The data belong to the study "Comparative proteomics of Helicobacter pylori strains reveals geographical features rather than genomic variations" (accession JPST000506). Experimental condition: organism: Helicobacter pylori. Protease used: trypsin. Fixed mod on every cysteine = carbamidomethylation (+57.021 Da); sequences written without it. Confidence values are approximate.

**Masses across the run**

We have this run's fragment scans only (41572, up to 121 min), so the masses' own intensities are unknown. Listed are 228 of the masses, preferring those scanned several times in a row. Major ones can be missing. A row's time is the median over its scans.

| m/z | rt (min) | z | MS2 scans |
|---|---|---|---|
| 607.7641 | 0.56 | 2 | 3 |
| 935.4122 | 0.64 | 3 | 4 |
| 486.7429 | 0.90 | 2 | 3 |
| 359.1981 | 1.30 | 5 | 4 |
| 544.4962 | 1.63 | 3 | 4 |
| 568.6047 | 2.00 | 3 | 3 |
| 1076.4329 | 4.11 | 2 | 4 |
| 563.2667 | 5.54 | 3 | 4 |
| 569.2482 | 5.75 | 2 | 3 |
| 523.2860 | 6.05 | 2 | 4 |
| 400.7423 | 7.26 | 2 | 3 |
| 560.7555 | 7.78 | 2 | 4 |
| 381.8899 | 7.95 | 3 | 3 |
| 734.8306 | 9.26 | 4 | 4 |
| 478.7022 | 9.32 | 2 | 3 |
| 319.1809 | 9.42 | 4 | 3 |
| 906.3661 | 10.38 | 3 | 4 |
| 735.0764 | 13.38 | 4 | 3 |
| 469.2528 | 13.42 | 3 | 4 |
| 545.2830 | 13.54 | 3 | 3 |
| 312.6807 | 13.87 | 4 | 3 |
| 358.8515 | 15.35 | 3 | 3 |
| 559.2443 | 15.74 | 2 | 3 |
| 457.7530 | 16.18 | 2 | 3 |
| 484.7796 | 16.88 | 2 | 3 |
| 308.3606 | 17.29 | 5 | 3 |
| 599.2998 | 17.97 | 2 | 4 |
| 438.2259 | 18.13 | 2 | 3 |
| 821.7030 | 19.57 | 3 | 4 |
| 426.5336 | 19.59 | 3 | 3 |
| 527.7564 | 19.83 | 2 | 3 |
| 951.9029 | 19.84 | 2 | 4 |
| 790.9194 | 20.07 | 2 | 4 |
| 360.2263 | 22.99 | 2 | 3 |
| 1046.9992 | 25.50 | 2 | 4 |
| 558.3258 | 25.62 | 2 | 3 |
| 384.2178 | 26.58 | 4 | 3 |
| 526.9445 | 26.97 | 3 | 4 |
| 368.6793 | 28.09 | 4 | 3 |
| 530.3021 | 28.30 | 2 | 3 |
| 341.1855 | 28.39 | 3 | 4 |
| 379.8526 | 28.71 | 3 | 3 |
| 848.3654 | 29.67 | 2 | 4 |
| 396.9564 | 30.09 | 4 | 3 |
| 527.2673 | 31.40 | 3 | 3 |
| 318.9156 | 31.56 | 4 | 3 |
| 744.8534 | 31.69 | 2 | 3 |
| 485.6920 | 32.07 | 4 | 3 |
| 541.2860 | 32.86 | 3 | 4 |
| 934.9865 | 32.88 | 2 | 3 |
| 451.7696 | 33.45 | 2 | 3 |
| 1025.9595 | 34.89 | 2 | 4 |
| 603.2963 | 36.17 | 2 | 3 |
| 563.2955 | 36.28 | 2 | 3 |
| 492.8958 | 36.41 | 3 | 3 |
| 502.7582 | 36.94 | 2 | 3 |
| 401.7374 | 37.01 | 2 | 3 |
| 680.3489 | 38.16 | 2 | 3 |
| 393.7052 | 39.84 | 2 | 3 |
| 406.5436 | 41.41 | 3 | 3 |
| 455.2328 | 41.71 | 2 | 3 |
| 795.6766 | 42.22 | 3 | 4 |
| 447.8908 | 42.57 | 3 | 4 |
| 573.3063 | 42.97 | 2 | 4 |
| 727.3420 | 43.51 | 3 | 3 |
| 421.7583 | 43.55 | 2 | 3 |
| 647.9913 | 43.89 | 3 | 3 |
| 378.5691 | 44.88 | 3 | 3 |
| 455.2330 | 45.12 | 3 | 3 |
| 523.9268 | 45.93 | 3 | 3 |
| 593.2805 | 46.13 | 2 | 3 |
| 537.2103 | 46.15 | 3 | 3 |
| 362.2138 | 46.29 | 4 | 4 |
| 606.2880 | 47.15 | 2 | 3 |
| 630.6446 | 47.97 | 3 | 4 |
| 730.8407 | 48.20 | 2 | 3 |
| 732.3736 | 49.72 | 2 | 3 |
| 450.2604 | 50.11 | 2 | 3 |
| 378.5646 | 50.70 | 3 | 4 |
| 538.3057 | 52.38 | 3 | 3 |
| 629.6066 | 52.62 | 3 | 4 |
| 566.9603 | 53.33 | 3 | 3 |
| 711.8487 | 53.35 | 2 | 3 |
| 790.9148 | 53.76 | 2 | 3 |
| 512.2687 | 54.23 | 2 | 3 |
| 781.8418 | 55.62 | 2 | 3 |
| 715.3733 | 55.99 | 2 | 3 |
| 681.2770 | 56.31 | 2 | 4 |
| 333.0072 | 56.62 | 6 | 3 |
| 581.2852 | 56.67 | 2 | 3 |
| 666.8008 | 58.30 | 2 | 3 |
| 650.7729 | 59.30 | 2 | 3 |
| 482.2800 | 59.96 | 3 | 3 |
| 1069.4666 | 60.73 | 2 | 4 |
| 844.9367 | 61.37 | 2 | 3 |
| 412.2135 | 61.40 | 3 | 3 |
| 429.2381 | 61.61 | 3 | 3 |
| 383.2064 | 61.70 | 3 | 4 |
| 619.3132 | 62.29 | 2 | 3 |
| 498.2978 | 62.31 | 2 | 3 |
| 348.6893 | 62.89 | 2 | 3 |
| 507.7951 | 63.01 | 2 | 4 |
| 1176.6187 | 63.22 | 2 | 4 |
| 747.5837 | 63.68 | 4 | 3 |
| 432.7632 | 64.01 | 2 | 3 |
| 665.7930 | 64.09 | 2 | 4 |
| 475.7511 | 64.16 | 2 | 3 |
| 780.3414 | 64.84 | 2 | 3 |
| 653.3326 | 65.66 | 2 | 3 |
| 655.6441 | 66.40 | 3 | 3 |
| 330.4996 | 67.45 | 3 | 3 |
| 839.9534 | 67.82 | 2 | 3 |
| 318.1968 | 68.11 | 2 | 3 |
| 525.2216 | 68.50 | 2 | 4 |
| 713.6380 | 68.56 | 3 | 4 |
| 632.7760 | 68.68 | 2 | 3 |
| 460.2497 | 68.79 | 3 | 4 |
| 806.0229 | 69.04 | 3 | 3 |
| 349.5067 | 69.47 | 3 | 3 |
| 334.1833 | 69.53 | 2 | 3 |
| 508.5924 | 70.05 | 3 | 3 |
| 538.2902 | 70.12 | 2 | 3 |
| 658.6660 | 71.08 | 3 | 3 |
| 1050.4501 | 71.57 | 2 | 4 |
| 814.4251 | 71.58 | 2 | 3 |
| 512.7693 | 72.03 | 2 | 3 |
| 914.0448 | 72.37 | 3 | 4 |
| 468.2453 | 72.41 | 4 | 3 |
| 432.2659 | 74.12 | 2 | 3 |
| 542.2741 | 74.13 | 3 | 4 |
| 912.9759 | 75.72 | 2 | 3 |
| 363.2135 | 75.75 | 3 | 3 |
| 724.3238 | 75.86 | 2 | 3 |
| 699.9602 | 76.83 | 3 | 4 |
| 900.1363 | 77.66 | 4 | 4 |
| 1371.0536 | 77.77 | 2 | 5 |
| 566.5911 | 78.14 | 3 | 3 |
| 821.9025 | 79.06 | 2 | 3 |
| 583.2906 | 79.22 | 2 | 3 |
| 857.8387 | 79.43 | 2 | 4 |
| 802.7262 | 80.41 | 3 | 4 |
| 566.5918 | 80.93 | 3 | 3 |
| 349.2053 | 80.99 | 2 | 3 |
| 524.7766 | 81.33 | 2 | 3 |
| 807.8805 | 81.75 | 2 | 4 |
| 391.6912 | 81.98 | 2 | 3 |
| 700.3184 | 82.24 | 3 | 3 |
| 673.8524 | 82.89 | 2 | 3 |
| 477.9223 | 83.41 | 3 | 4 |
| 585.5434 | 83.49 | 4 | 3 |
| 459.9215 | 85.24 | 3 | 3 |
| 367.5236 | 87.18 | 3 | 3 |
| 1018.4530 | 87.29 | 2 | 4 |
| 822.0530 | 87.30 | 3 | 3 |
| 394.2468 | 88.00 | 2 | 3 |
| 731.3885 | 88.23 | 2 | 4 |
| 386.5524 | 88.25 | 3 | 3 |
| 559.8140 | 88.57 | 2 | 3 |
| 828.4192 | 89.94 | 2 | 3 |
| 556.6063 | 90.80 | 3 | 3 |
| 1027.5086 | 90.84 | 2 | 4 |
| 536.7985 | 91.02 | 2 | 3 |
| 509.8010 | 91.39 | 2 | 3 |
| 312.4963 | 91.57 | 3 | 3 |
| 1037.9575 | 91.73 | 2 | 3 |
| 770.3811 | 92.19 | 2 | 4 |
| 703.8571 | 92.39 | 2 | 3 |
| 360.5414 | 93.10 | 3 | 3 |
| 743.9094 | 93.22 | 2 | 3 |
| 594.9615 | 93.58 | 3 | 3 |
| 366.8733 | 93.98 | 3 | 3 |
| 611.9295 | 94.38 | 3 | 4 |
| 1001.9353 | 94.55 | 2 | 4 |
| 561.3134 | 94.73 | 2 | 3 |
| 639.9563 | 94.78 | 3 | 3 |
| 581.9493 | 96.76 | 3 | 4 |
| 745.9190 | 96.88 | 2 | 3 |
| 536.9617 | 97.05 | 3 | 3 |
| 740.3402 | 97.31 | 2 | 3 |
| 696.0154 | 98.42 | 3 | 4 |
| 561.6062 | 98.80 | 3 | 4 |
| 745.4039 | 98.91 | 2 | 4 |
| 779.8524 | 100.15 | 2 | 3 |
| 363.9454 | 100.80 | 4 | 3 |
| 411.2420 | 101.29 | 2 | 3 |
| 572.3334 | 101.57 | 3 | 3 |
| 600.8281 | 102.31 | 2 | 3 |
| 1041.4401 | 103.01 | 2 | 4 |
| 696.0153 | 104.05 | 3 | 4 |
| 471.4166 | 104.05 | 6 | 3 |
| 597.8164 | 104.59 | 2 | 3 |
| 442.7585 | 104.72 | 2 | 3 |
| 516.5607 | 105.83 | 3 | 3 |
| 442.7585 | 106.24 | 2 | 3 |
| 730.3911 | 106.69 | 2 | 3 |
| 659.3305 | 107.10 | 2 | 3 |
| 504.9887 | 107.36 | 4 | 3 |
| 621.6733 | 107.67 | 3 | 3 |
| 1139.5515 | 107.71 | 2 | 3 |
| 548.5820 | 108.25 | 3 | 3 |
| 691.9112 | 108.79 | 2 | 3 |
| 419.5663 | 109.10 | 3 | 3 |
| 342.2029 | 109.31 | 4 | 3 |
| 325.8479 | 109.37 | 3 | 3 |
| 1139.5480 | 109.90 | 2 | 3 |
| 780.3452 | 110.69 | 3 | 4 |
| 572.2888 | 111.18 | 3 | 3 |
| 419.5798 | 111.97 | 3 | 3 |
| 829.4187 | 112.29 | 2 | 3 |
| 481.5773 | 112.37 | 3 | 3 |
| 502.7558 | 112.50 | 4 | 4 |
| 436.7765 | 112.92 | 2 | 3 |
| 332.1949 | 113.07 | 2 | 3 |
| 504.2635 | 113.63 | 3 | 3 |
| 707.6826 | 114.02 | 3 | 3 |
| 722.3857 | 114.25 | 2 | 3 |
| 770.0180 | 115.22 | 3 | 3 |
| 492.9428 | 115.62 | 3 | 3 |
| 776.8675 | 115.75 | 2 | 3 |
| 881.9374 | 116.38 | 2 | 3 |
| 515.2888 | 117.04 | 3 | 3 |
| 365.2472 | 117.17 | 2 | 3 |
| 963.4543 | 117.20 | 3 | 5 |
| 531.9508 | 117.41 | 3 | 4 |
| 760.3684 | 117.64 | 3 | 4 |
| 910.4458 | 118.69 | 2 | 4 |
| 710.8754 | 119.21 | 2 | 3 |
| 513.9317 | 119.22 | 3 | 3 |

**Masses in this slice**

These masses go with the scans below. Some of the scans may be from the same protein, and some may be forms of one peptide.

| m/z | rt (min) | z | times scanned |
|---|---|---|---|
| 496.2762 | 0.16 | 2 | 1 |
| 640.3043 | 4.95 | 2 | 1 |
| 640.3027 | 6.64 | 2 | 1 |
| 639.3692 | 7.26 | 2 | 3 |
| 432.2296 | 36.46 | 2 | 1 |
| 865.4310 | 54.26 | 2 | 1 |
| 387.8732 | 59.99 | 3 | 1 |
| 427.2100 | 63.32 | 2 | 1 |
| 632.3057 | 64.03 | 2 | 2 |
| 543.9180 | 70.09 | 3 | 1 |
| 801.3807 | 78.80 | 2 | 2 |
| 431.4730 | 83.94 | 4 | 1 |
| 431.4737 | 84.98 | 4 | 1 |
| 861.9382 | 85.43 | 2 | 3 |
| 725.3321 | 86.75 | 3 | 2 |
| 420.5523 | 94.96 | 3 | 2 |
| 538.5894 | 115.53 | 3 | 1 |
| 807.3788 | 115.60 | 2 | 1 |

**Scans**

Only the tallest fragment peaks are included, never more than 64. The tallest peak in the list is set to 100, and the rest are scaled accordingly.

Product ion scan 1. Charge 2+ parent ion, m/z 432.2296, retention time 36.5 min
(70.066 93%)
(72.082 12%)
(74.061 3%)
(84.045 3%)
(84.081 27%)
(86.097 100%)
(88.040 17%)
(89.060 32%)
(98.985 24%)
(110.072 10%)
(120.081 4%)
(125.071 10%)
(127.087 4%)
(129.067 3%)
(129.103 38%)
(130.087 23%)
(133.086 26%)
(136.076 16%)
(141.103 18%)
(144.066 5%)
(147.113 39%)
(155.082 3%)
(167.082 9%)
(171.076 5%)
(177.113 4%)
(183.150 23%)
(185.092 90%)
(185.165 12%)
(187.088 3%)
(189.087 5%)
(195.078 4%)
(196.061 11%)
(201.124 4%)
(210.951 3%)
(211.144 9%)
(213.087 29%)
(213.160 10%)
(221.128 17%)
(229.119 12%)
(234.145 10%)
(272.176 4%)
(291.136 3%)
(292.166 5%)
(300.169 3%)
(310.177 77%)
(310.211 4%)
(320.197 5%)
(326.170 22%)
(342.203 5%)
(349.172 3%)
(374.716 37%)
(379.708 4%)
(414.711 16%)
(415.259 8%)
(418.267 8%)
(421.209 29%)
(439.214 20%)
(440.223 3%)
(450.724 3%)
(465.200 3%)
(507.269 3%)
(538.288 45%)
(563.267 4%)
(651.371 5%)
Putative peptide: DPLVEYK
Certainty: 99%
Other possibilities: none in contention
Source protein: Protein translocase subunit SecA (secA, O25475)
Identified fragments: P immonium = 70.066 | V immonium = 72.082 | E-H2O immonium = 84.045 | K-NH3 immonium = 84.081 | L/I immonium = 86.097 | a1 = 88.040 | y1-H2O = 129.103 | y1-NH3 = 130.087 | Y immonium = 136.076 | y1 = 147.113 | internal PL-CO = 183.150 | a2 = 185.092 | internal LV-CO = 185.165 | b2-H2O = 195.078 | internal VE-CO = 201.124 | internal PL = 211.144 | b2 = 213.087 | internal LV = 213.160 | internal VE = 229.119 | y2-H2O = 292.166 | y2 = 310.177 | internal PLV = 310.211 | b3 = 326.170 | internal LVE = 342.203 | y6^2+ = 374.716 | y3-H2O = 421.209 | y3 = 439.214 | y4 = 538.288 | y5 = 651.371

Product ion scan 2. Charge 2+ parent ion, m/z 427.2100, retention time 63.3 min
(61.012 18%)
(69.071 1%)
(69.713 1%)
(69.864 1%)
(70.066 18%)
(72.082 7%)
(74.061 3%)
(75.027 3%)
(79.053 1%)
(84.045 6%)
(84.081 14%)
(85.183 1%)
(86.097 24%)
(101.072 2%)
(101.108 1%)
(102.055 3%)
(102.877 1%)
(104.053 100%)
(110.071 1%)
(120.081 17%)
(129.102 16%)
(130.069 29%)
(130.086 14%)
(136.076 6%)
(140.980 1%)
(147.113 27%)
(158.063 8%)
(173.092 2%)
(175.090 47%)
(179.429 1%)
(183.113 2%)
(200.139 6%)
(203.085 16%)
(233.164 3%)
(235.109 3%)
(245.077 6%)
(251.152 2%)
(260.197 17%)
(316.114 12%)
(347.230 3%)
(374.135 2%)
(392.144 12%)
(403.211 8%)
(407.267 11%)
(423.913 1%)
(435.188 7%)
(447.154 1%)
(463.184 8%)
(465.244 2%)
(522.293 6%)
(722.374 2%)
Putative peptide: MAEDFIK
Certainty: 99%
Other possibilities: none in contention
Source protein: Methionine aminopeptidase (map, Q9ZJT0)
Identified fragments: E-H2O immonium = 84.045 | K-NH3 immonium = 84.081 | L/I immonium = 86.097 | K immonium = 101.108 | E immonium = 102.055 | M immonium = 104.053 | F immonium = 120.081 | y1-H2O = 129.102 | y1-NH3 = 130.086 | y1 = 147.113 | a2 = 175.090 | b2 = 203.085 | internal ED = 245.077 | y2 = 260.197 | internal AED = 316.114 | internal EDF-H2O = 374.135 | internal EDF = 392.144 | y3 = 407.267 | b4 = 447.154 | internal AEDF = 463.184 | y4 = 522.293 | y6 = 722.374

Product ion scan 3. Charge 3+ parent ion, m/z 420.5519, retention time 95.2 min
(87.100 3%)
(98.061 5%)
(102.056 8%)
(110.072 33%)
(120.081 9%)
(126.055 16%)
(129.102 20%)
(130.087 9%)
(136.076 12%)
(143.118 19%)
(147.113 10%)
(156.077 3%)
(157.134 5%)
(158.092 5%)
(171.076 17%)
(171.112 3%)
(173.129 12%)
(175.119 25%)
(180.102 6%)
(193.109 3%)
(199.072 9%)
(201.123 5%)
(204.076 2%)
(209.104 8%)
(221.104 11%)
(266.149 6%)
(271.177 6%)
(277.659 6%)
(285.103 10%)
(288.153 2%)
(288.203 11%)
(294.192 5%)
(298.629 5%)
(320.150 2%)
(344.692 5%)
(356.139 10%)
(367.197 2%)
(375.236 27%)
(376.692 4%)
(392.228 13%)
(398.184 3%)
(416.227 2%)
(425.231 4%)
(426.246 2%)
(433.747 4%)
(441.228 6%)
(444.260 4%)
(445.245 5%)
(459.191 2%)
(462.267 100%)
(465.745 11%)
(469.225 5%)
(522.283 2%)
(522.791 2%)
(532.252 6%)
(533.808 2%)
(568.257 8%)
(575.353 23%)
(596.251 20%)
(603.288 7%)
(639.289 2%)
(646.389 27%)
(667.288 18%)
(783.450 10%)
Putative peptide: ESLM[+15.9949]HAISSIR
Certainty: 99%
Other possibilities: none in contention
Source protein: Methionine aminopeptidase (map, Q9ZJT0)
Identified fragments: a1 = 102.056 | H immonium = 110.072 | y1-NH3 = 158.092 | internal SL-CO = 173.129 | y1 = 175.119 | b2-H2O = 199.072 | internal SL = 201.123 | internal HA = 209.104 | y2-NH3 = 271.177 | internal M[+15.9949]H = 285.103 | y2 = 288.203 | b5-H2O^2+ = 298.629 | internal M[+15.9949]HA = 356.139 | y3 = 375.236 | y7^2+ = 392.228 | internal LM[+15.9949]H = 398.184 | y8-CH4SO^2+ = 433.747 | y4-H2O = 444.260 | y4-NH3 = 445.245 | b4-H2O = 459.191 | y4 = 462.267 | y8^2+ = 465.745 | internal LM[+15.9949]HA = 469.225 | y9^2+ = 522.283 | y5 = 575.353 | b5-H2O = 596.251 | y6 = 646.389 | b6-H2O = 667.288 | y7 = 783.450

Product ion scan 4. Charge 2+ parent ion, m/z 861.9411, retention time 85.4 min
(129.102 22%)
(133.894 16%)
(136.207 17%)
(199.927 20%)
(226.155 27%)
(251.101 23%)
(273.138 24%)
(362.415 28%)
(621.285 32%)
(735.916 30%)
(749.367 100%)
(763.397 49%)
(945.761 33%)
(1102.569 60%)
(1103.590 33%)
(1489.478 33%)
Putative peptide: KPHEEPEIPNYLEK
Certainty: 60%
Other possibilities: none in contention
Source protein: Methionine aminopeptidase (map, Q9ZJT0), if the peptide is right
Identified fragments: y1-H2O = 129.102 | b2 = 226.155 | y12^2+ = 749.367 | y6 = 763.397 | y9 = 1102.569

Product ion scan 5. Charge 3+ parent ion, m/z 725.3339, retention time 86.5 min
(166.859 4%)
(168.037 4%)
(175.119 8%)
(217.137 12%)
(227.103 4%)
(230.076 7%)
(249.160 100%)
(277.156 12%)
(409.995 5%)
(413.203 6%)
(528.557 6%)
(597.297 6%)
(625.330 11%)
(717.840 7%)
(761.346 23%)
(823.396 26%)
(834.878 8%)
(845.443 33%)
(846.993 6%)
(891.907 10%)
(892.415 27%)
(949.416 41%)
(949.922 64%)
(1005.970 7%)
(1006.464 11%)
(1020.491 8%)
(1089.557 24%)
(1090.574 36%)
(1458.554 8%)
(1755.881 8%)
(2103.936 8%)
Putative peptide: YLDNFSEEREHESVTYR
Certainty: 99%
Other possibilities: none in contention
Source protein: Protein translocase subunit SecA (secA, O25475)
Identified fragments: y1 = 175.119 | internal DN = 230.076 | a2 = 249.160 | b2 = 277.156 | y5 = 625.330 | y11^2+ = 717.840 | y12^2+ = 761.346 | y13^2+ = 834.878 | y14^2+ = 891.907 | y15^2+ = 949.416 | y15^2+ iso1 = 949.922 | y16^2+ = 1005.970 | y16^2+ iso1 = 1006.464 | y8 = 1020.491

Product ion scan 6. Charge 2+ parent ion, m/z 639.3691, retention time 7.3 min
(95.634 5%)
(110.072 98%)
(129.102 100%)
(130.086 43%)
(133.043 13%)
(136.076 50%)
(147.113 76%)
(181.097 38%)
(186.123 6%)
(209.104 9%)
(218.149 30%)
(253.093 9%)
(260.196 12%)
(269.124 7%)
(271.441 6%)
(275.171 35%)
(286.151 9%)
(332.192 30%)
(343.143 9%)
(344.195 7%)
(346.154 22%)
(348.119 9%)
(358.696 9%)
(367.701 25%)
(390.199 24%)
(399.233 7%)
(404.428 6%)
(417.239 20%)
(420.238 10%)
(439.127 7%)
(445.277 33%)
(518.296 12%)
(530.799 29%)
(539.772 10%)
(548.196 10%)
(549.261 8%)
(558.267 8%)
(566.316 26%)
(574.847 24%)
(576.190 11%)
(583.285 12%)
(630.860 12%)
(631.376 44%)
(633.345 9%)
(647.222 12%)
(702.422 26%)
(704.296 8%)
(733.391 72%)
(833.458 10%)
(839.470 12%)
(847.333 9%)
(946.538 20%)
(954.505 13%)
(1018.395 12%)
Putative peptide: ERIPHTVLNAK
Certainty: 99%
Other possibilities: none in contention
Source protein: Protein translocase subunit SecA (secA, O25475)
Identified fragments: H immonium = 110.072 | y1-H2O = 129.102 | y1-NH3 = 130.086 | y1 = 147.113 | y2 = 218.149 | b2-NH3 = 269.124 | b2 = 286.151 | y3 = 332.192 | b6-H2O^2+ = 358.696 | b6^2+ = 367.701 | b3 = 399.233 | b7^2+ = 417.239 | y4 = 445.277 | b9^2+ = 530.799 | b10^2+ = 566.316 | y10^2+ = 574.847 | parent-NH3^2+ = 630.860 | b5 = 633.345 | b7 = 833.458 | b8 = 946.538

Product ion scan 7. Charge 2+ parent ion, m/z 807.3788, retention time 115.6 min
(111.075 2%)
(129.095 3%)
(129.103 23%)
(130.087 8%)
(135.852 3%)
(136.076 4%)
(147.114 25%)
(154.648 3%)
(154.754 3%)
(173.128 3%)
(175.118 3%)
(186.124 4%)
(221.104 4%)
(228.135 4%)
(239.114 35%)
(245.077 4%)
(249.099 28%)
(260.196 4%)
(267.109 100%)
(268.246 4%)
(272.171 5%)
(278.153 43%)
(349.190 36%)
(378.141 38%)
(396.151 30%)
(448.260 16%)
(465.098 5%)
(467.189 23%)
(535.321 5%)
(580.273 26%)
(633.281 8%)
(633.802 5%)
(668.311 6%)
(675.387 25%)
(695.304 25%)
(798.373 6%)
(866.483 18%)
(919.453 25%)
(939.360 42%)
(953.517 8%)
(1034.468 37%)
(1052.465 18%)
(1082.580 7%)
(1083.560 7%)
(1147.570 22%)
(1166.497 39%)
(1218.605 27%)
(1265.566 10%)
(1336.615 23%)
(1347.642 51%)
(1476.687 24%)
Putative peptide: HEEALDEDLNVAMK
Certainty: 99%
Other possibilities: none in contention
Source protein: Protein translocase subunit SecA (secA, O25475)
Identified fragments: y1-H2O = 129.103 | y1-NH3 = 130.087 | y1 = 147.114 | internal LN = 228.135 | a2 = 239.114 | internal DE = 245.077 | b2-H2O = 249.099 | b2 = 267.109 | y2 = 278.153 | y3 = 349.190 | b3-H2O = 378.141 | b3 = 396.151 | y4 = 448.260 | b4 = 467.189 | b5 = 580.273 | b11^2+ = 633.281 | y6 = 675.387 | b6 = 695.304 | parent-H2O^2+ = 798.373 | y8 = 919.453 | b8 = 939.360 | y9 = 1034.468 | b9 = 1052.465 | y10 = 1147.570 | b10 = 1166.497 | y11 = 1218.605 | b11 = 1265.566 | b12 = 1336.615 | y12 = 1347.642 | y13 = 1476.687

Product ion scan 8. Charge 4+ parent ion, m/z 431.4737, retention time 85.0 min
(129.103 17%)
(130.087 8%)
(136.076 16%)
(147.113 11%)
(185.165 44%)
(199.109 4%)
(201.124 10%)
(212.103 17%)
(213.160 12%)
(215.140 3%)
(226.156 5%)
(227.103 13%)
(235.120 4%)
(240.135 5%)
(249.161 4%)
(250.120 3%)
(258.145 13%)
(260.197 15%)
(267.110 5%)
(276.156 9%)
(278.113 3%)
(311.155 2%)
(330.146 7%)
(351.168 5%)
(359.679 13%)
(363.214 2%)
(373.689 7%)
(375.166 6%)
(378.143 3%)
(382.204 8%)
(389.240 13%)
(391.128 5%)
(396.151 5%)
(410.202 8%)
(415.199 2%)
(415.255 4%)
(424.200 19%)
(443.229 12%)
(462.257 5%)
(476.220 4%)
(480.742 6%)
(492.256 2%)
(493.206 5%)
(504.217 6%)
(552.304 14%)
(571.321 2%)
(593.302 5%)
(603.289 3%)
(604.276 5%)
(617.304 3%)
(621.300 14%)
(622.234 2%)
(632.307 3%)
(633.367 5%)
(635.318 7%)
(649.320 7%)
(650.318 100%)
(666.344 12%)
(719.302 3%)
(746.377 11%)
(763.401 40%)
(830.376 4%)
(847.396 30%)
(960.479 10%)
Putative peptide: KPHEEPEIPNYLEK
Certainty: 99%
Other possibilities: none in contention
Source protein: Methionine aminopeptidase (map, Q9ZJT0)
Identified fragments: y1-H2O = 129.103 | y1-NH3 = 130.087 | Y immonium = 136.076 | y1 = 147.113 | internal EP-CO = 199.109 | internal PN = 212.103 | b2 = 226.156 | internal EP = 227.103 | internal PH = 235.120 | internal NY-CO = 250.120 | y2-H2O = 258.145 | internal HE = 267.110 | y2 = 276.156 | internal NY = 278.113 | b5^2+ = 311.155 | b6-NH3^2+ = 351.168 | b6^2+ = 359.679 | b3 = 363.214 | y6-NH3^2+ = 373.689 | internal PNY = 375.166 | internal HEE-H2O = 378.143 | y6^2+ = 382.204 | y3 = 389.240 | internal HEE = 396.151 | b7-H2O^2+ = 415.199 | b7^2+ = 424.200 | b8^2+ = 480.742 | b4 = 492.256 | internal PHEE = 493.206 | y4 = 552.304 | a5 = 593.302 | b5-H2O = 603.289 | b5-NH3 = 604.276 | b5 = 621.300 | y5-NH3 = 649.320 | y5 = 666.344 | internal PHEEPE = 719.302 | y6-NH3 = 746.377 | y6 = 763.401 | b7-NH3 = 830.376 | b7 = 847.396 | b8 = 960.479

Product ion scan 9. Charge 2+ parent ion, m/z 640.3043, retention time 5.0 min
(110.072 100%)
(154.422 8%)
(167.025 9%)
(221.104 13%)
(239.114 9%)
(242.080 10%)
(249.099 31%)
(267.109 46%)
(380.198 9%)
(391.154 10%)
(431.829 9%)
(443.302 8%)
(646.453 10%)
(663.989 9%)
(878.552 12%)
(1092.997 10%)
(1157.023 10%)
Putative peptide: EHLYTM[+15.9949]DNLK
Certainty: 60%
Other possibilities: none in contention
Source protein: Protein translocase subunit SecA (secA, O25475), if the peptide is right
Identified fragments: H immonium = 110.072 | a2 = 239.114 | b2-H2O = 249.099 | b2 = 267.109 | b3 = 380.198

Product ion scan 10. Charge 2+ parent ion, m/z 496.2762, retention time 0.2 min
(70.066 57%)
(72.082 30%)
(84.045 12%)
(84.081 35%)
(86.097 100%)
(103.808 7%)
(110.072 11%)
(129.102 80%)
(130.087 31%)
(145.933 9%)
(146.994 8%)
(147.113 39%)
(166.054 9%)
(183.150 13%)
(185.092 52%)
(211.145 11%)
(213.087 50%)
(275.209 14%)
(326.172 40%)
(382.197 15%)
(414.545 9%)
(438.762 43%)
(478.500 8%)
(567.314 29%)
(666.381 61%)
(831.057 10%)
Against scan 1, this peptide measures about 128.09 Da heavier. Shared peaks include that scan's b2, b3 and y1. Moved by the same mass, divided by the ion's charge: that scan's y3 to 567.314 (y4 here), y4 to 666.381 (y5 here), y6^2+ to 438.762 (y7^2+ here).
Putative peptide: DPLVEYKK
Certainty: 99%
Other possibilities: none in contention
Source protein: Protein translocase subunit SecA (secA, O25475)
Identified fragments: P immonium = 70.066 | V immonium = 72.082 | E-H2O immonium = 84.045 | K-NH3 immonium = 84.081 | L/I immonium = 86.097 | y1-H2O = 129.102 | y1-NH3 = 130.087 | y1 = 147.113 | internal PL-CO = 183.150 | a2 = 185.092 | internal PL = 211.145 | b2 = 213.087 | y2 = 275.209 | b3 = 326.172 | y7^2+ = 438.762 | y4 = 567.314 | y5 = 666.381

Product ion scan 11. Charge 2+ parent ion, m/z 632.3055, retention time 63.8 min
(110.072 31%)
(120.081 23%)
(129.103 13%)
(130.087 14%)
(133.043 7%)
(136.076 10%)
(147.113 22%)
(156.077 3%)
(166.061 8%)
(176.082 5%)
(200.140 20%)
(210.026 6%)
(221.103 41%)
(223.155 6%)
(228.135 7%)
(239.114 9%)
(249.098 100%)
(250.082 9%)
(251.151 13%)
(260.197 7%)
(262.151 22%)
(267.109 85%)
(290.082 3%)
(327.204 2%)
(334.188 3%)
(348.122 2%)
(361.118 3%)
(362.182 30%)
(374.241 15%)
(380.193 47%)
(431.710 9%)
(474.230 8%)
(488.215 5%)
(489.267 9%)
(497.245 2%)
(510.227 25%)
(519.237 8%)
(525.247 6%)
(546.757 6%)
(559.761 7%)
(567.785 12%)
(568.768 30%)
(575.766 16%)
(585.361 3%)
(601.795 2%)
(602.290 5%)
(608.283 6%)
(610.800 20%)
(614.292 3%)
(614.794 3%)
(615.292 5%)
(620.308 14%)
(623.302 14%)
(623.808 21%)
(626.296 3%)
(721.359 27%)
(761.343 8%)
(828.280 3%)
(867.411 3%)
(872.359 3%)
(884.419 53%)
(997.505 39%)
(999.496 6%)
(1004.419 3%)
Putative peptide: EHLYTMDNLK
Certainty: 99%
Other possibilities: none in contention
Source protein: Protein translocase subunit SecA (secA, O25475)
Identified fragments: H immonium = 110.072 | y1-H2O = 129.103 | y1-NH3 = 130.087 | Y immonium = 136.076 | y1 = 147.113 | internal NL-CO = 200.140 | internal HL-CO = 223.155 | internal NL = 228.135 | a2 = 239.114 | b2-H2O = 249.098 | internal HL = 251.151 | y2 = 260.197 | b2 = 267.109 | internal TMD = 348.122 | internal MDN = 361.118 | b3-H2O = 362.182 | y3 = 374.241 | b3 = 380.193 | y4 = 489.267 | b4-H2O = 525.247 | y9^2+ = 567.785 | y5 = 620.308 | parent-H2O^2+ = 623.302 | parent-H2O^2+ iso1 = 623.808 | b5-H2O = 626.296 | y6 = 721.359 | b7-H2O = 872.359 | y7 = 884.419 | y8 = 997.505 | b8 = 1004.419

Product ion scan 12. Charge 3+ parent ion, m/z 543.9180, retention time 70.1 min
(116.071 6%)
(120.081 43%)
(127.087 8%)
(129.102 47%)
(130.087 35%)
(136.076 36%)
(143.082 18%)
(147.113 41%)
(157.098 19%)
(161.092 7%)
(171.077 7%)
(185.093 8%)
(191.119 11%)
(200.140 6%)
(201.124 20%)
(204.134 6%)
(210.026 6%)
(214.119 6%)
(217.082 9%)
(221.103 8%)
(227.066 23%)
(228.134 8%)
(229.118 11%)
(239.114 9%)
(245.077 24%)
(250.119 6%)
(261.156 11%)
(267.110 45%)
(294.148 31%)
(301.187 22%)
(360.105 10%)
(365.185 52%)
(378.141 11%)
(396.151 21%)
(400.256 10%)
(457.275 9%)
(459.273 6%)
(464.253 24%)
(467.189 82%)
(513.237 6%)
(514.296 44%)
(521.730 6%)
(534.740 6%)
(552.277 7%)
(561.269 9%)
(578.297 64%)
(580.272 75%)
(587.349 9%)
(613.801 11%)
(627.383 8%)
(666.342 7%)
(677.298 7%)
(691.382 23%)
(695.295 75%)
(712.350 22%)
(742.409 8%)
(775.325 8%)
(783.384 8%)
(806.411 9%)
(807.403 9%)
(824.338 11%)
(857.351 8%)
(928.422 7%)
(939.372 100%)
Relative to scan 7, the neutral mass is about 15.99 Da heavier. Shared peaks include scan 7's b2, b3, b4, b5, b6, b8 and y1. Moved by the same mass: that scan's y2 to 294.148, y3 to 365.185, y4 to 464.253, y6 to 691.382.
Putative peptide: HEEALDEDLNVAM[+15.9949]K
Certainty: 99%
Other possibilities: none in contention
Source protein: Protein translocase subunit SecA (secA, O25475)
Identified fragments: y1-H2O = 129.102 | y1-NH3 = 130.087 | y1 = 147.113 | internal LN-CO = 200.140 | internal LD-CO = 201.124 | internal NV = 214.119 | internal DE-CO = 217.082 | internal DE-H2O = 227.066 | internal LN = 228.134 | internal LD = 229.118 | a2 = 239.114 | internal DE = 245.077 | b2 = 267.110 | y2 = 294.148 | y3-CH4SO = 301.187 | internal DED = 360.105 | y3 = 365.185 | b3-H2O = 378.141 | b3 = 396.151 | y4-CH4SO = 400.256 | y4 = 464.253 | b4 = 467.189 | y5-CH4SO = 514.296 | a5 = 552.277 | y5-NH3 = 561.269 | y5 = 578.297 | b5 = 580.272 | y6-CH4SO = 627.383 | y6 = 691.382 | b6 = 695.295 | y7-CH4SO = 742.409 | y7 = 806.411 | b7 = 824.338 | b8 = 939.372

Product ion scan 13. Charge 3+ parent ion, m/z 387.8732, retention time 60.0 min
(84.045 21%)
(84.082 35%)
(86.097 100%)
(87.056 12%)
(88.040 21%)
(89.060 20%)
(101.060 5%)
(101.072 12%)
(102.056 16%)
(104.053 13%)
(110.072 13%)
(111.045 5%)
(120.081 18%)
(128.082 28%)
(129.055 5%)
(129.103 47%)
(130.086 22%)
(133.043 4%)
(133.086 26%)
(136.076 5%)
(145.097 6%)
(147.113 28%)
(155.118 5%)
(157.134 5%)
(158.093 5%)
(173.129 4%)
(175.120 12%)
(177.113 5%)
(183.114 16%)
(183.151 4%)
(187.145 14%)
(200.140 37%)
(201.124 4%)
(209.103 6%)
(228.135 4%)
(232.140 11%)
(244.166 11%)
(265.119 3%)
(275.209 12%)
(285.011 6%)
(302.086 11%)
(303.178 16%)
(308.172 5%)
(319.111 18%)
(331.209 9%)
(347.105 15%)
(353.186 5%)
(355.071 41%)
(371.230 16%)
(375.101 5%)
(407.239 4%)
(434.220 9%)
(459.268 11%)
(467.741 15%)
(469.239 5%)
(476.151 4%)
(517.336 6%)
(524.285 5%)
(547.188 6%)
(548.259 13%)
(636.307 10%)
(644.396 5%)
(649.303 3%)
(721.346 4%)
Putative peptide: GAVTIATNMAGR
Certainty: 99%
Other possibilities: none in contention
Source protein: Protein translocase subunit SecA (secA, O25475)
Identified fragments: L/I immonium = 86.097 | N immonium = 87.056 | a2 = 101.072 | M immonium = 104.053 | y1-NH3 = 158.093 | y1 = 175.120 | a3 = 200.140 | y4-NH3^2+ = 209.103 | b3 = 228.135 | y2 = 232.140 | y3 = 303.178 | y4 = 434.220 | y9^2+ = 467.741 | y5 = 548.259 | y6 = 649.303

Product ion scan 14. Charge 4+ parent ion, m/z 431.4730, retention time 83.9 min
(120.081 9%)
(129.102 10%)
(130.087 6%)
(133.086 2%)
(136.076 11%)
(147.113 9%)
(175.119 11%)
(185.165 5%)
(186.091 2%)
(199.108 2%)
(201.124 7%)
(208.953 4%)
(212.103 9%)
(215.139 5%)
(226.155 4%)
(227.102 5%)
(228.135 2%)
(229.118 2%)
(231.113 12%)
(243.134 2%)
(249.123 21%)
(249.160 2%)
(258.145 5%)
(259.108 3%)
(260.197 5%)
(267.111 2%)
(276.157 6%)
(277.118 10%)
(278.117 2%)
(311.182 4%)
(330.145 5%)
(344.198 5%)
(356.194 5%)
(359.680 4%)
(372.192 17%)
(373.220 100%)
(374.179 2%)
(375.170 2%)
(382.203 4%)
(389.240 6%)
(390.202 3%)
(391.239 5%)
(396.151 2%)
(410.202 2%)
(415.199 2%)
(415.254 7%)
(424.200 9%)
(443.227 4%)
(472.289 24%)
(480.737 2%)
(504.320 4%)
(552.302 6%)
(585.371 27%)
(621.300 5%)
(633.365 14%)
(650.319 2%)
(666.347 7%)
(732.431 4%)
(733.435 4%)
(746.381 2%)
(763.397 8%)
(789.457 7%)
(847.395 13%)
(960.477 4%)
The same precursor as scan 8. Recurring here: scan 8's b8, y1, y2, y3, y4, y5, y6 and y6^2+.
Putative peptide: KPHEEPEIPNYLEK
Certainty: 99%
Other possibilities: none in contention
Source protein: Methionine aminopeptidase (map, Q9ZJT0)
Identified fragments: y1-H2O = 129.102 | y1-NH3 = 130.087 | Y immonium = 136.076 | y1 = 147.113 | b2 = 226.155 | y2-H2O = 258.145 | y2 = 276.157 | b6^2+ = 359.680 | y6^2+ = 382.203 | y3 = 389.240 | internal HEE = 396.151 | b7-H2O^2+ = 415.199 | b7^2+ = 424.200 | y4 = 552.302 | b5 = 621.300 | y5 = 666.347 | y6 = 763.397 | b7 = 847.395 | b8 = 960.477

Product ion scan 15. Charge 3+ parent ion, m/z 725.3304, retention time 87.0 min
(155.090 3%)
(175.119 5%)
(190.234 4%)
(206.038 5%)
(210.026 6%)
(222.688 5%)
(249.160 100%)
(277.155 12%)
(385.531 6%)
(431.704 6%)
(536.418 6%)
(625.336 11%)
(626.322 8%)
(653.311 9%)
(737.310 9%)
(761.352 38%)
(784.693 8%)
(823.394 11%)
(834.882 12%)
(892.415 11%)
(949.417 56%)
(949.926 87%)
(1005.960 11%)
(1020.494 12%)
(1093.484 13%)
Same precursor as scan 5. Shared peaks include that scan's b2, y1, y5, y12^2+, y13^2+, y15^2+ and y16^2+.
Putative peptide: YLDNFSEEREHESVTYR
Certainty: 99%
Other possibilities: none in contention
Source protein: Protein translocase subunit SecA (secA, O25475)
Identified fragments: y1 = 175.119 | a2 = 249.160 | b2 = 277.155 | y5 = 625.336 | y10^2+ = 653.311 | y12^2+ = 761.352 | y13^2+ = 834.882 | y15^2+ = 949.417 | y15^2+ iso1 = 949.926 | y16^2+ = 1005.960

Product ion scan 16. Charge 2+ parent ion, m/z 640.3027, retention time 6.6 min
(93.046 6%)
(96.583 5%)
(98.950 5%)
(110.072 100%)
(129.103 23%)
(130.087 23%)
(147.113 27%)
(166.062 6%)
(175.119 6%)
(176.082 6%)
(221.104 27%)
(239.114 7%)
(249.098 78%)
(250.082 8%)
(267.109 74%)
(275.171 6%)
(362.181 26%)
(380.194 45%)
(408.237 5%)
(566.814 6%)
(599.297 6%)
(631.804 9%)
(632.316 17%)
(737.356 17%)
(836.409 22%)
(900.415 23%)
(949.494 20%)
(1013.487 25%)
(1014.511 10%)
Against scan 11, this peptide measures about 15.99 Da heavier. Shared peaks include that scan's b2, b3 and y1. Shifted by that mass: that scan's y6 to 737.356, y7 to 900.415.
Putative peptide: EHLYTM[+15.9949]DNLK
Certainty: 90%
Other possibilities: none in contention
Source protein: Protein translocase subunit SecA (secA, O25475)
Identified fragments: H immonium = 110.072 | y1-H2O = 129.103 | y1-NH3 = 130.087 | y1 = 147.113 | a2 = 239.114 | b2-H2O = 249.098 | b2 = 267.109 | b3-H2O = 362.181 | b3 = 380.194 | y6 = 737.356 | y7 = 900.415

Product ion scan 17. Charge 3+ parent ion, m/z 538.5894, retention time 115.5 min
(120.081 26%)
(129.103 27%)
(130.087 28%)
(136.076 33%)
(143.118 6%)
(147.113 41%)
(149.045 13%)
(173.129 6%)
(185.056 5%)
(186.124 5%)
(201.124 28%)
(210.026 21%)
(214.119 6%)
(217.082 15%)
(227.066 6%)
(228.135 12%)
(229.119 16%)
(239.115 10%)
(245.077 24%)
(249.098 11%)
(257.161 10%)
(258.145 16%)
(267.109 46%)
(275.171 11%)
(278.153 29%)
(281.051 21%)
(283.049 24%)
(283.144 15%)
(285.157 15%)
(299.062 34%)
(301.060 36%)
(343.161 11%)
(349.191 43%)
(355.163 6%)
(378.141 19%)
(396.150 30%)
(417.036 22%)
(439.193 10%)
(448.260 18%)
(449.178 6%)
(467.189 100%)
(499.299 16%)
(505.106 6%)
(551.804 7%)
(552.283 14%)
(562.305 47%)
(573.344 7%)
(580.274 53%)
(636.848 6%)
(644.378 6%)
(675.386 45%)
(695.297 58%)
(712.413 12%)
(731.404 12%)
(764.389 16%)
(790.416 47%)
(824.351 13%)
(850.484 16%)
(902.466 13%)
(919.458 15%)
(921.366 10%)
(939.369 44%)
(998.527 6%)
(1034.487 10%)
The same neutral mass as scan 7, at another charge and at about the same time. Recurring here: that scan's b8, y1, y2, y3, y4, y6, y8 and y9.
Putative peptide: HEEALDEDLNVAMK
Certainty: 99%
Other possibilities: none in contention
Source protein: Protein translocase subunit SecA (secA, O25475)
Identified fragments: y1-H2O = 129.103 | y1-NH3 = 130.087 | y1 = 147.113 | internal NV-CO = 186.124 | internal LD-CO = 201.124 | internal NV = 214.119 | internal DE-CO = 217.082 | internal DE-H2O = 227.066 | internal LN = 228.135 | internal LD = 229.119 | a2 = 239.115 | internal DE = 245.077 | b2-H2O = 249.098 | b2 = 267.109 | y2 = 278.153 | internal NVA = 285.157 | internal DLN = 343.161 | y3 = 349.191 | b3-H2O = 378.141 | b3 = 396.150 | a4 = 439.193 | y4 = 448.260 | b4-H2O = 449.178 | b4 = 467.189 | a5 = 552.283 | y5 = 562.305 | b5 = 580.274 | y6 = 675.386 | b6 = 695.297 | y7 = 790.416 | b7 = 824.351 | y8 = 919.458 | b8-H2O = 921.366 | b8 = 939.369 | y9 = 1034.487

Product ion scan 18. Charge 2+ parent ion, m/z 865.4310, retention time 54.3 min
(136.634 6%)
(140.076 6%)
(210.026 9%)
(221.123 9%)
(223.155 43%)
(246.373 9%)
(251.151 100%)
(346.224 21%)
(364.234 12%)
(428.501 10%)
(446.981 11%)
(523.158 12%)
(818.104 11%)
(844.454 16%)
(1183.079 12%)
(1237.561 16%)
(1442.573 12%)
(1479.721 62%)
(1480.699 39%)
Putative peptide: HLLEYDDVANEQRK
Certainty: 90%
Other possibilities: none in contention
Source protein: Protein translocase subunit SecA (secA, O25475)
Identified fragments: a2 = 223.155 | b2 = 251.151 | b3-H2O = 346.224 | b3 = 364.234 | y7 = 844.454 | y10 = 1237.561 | y12 = 1479.721

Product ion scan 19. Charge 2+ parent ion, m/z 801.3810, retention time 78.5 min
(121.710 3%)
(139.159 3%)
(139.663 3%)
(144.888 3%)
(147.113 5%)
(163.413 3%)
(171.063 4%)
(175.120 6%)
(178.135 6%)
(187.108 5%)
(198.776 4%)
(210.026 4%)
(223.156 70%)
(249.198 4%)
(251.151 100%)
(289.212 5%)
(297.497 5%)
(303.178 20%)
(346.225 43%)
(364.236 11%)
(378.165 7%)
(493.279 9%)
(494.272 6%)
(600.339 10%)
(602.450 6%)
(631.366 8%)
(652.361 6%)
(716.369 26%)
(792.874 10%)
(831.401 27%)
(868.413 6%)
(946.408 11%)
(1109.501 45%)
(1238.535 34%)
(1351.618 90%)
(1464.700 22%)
Relative to scan 18, the neutral mass is about 128.10 Da lighter. Recurring here: scan 18's b2 and b3. Shifted by that mass: scan 18's y7 to 716.369 (y6 here), y12 to 1351.618 (y11 here).
Putative peptide: HLLEYDDVANEQR
Certainty: 99%
Other possibilities: none in contention
Source protein: Protein translocase subunit SecA (secA, O25475)
Identified fragments: y1 = 175.120 | a2 = 223.156 | b2 = 251.151 | y2 = 303.178 | b3-H2O = 346.225 | b3 = 364.236 | b4 = 493.279 | y6 = 716.369 | parent-NH3^2+ = 792.874 | y7 = 831.401 | y9 = 1109.501 | y10 = 1238.535 | y11 = 1351.618 | y12 = 1464.700

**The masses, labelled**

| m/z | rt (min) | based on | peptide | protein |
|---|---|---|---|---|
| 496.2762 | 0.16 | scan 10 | DPLVEYKK | secA |
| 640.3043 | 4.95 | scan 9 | EHLYTM[+15.9949]DNLK (uncertain) | secA, if the peptide is right |
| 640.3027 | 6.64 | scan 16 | EHLYTM[+15.9949]DNLK | secA |
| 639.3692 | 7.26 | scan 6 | ERIPHTVLNAK | secA |
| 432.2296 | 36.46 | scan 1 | DPLVEYK | secA |
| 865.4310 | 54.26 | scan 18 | HLLEYDDVANEQRK | secA |
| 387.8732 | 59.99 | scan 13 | GAVTIATNMAGR | secA |
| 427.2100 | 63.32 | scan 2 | MAEDFIK | map |
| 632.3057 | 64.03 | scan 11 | EHLYTMDNLK | secA |
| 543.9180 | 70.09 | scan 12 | HEEALDEDLNVAM[+15.9949]K | secA |
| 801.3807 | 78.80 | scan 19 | HLLEYDDVANEQR | secA |
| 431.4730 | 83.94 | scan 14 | KPHEEPEIPNYLEK | map |
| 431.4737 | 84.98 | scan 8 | KPHEEPEIPNYLEK | map |
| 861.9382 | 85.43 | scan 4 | KPHEEPEIPNYLEK (uncertain) | map, if the peptide is right |
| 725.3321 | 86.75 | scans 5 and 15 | YLDNFSEEREHESVTYR | secA |
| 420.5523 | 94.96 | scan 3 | ESLM[+15.9949]HAISSIR | map |
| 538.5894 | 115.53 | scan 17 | HEEALDEDLNVAMK | secA |
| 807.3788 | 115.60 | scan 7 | HEEALDEDLNVAMK | secA |

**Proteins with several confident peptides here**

- Scans 1, 5, 6, 7, 10, 11, 12, 13, 15, 16, 17, 18 and 19: 9 peptides of Protein translocase subunit SecA (secA, O25475). These scans cover residues 461-471, 487-498, 604-617, 733-742, 754-761 and 799-829 of its 865 residues. Scan 9 may belong here too.
- Scans 2, 3, 8 and 14: 3 peptides of Methionine aminopeptidase (map, Q9ZJT0). These scans cover residues 44-50, 129-139 and 174-187 of its 253 residues. Scan 4 may belong here too.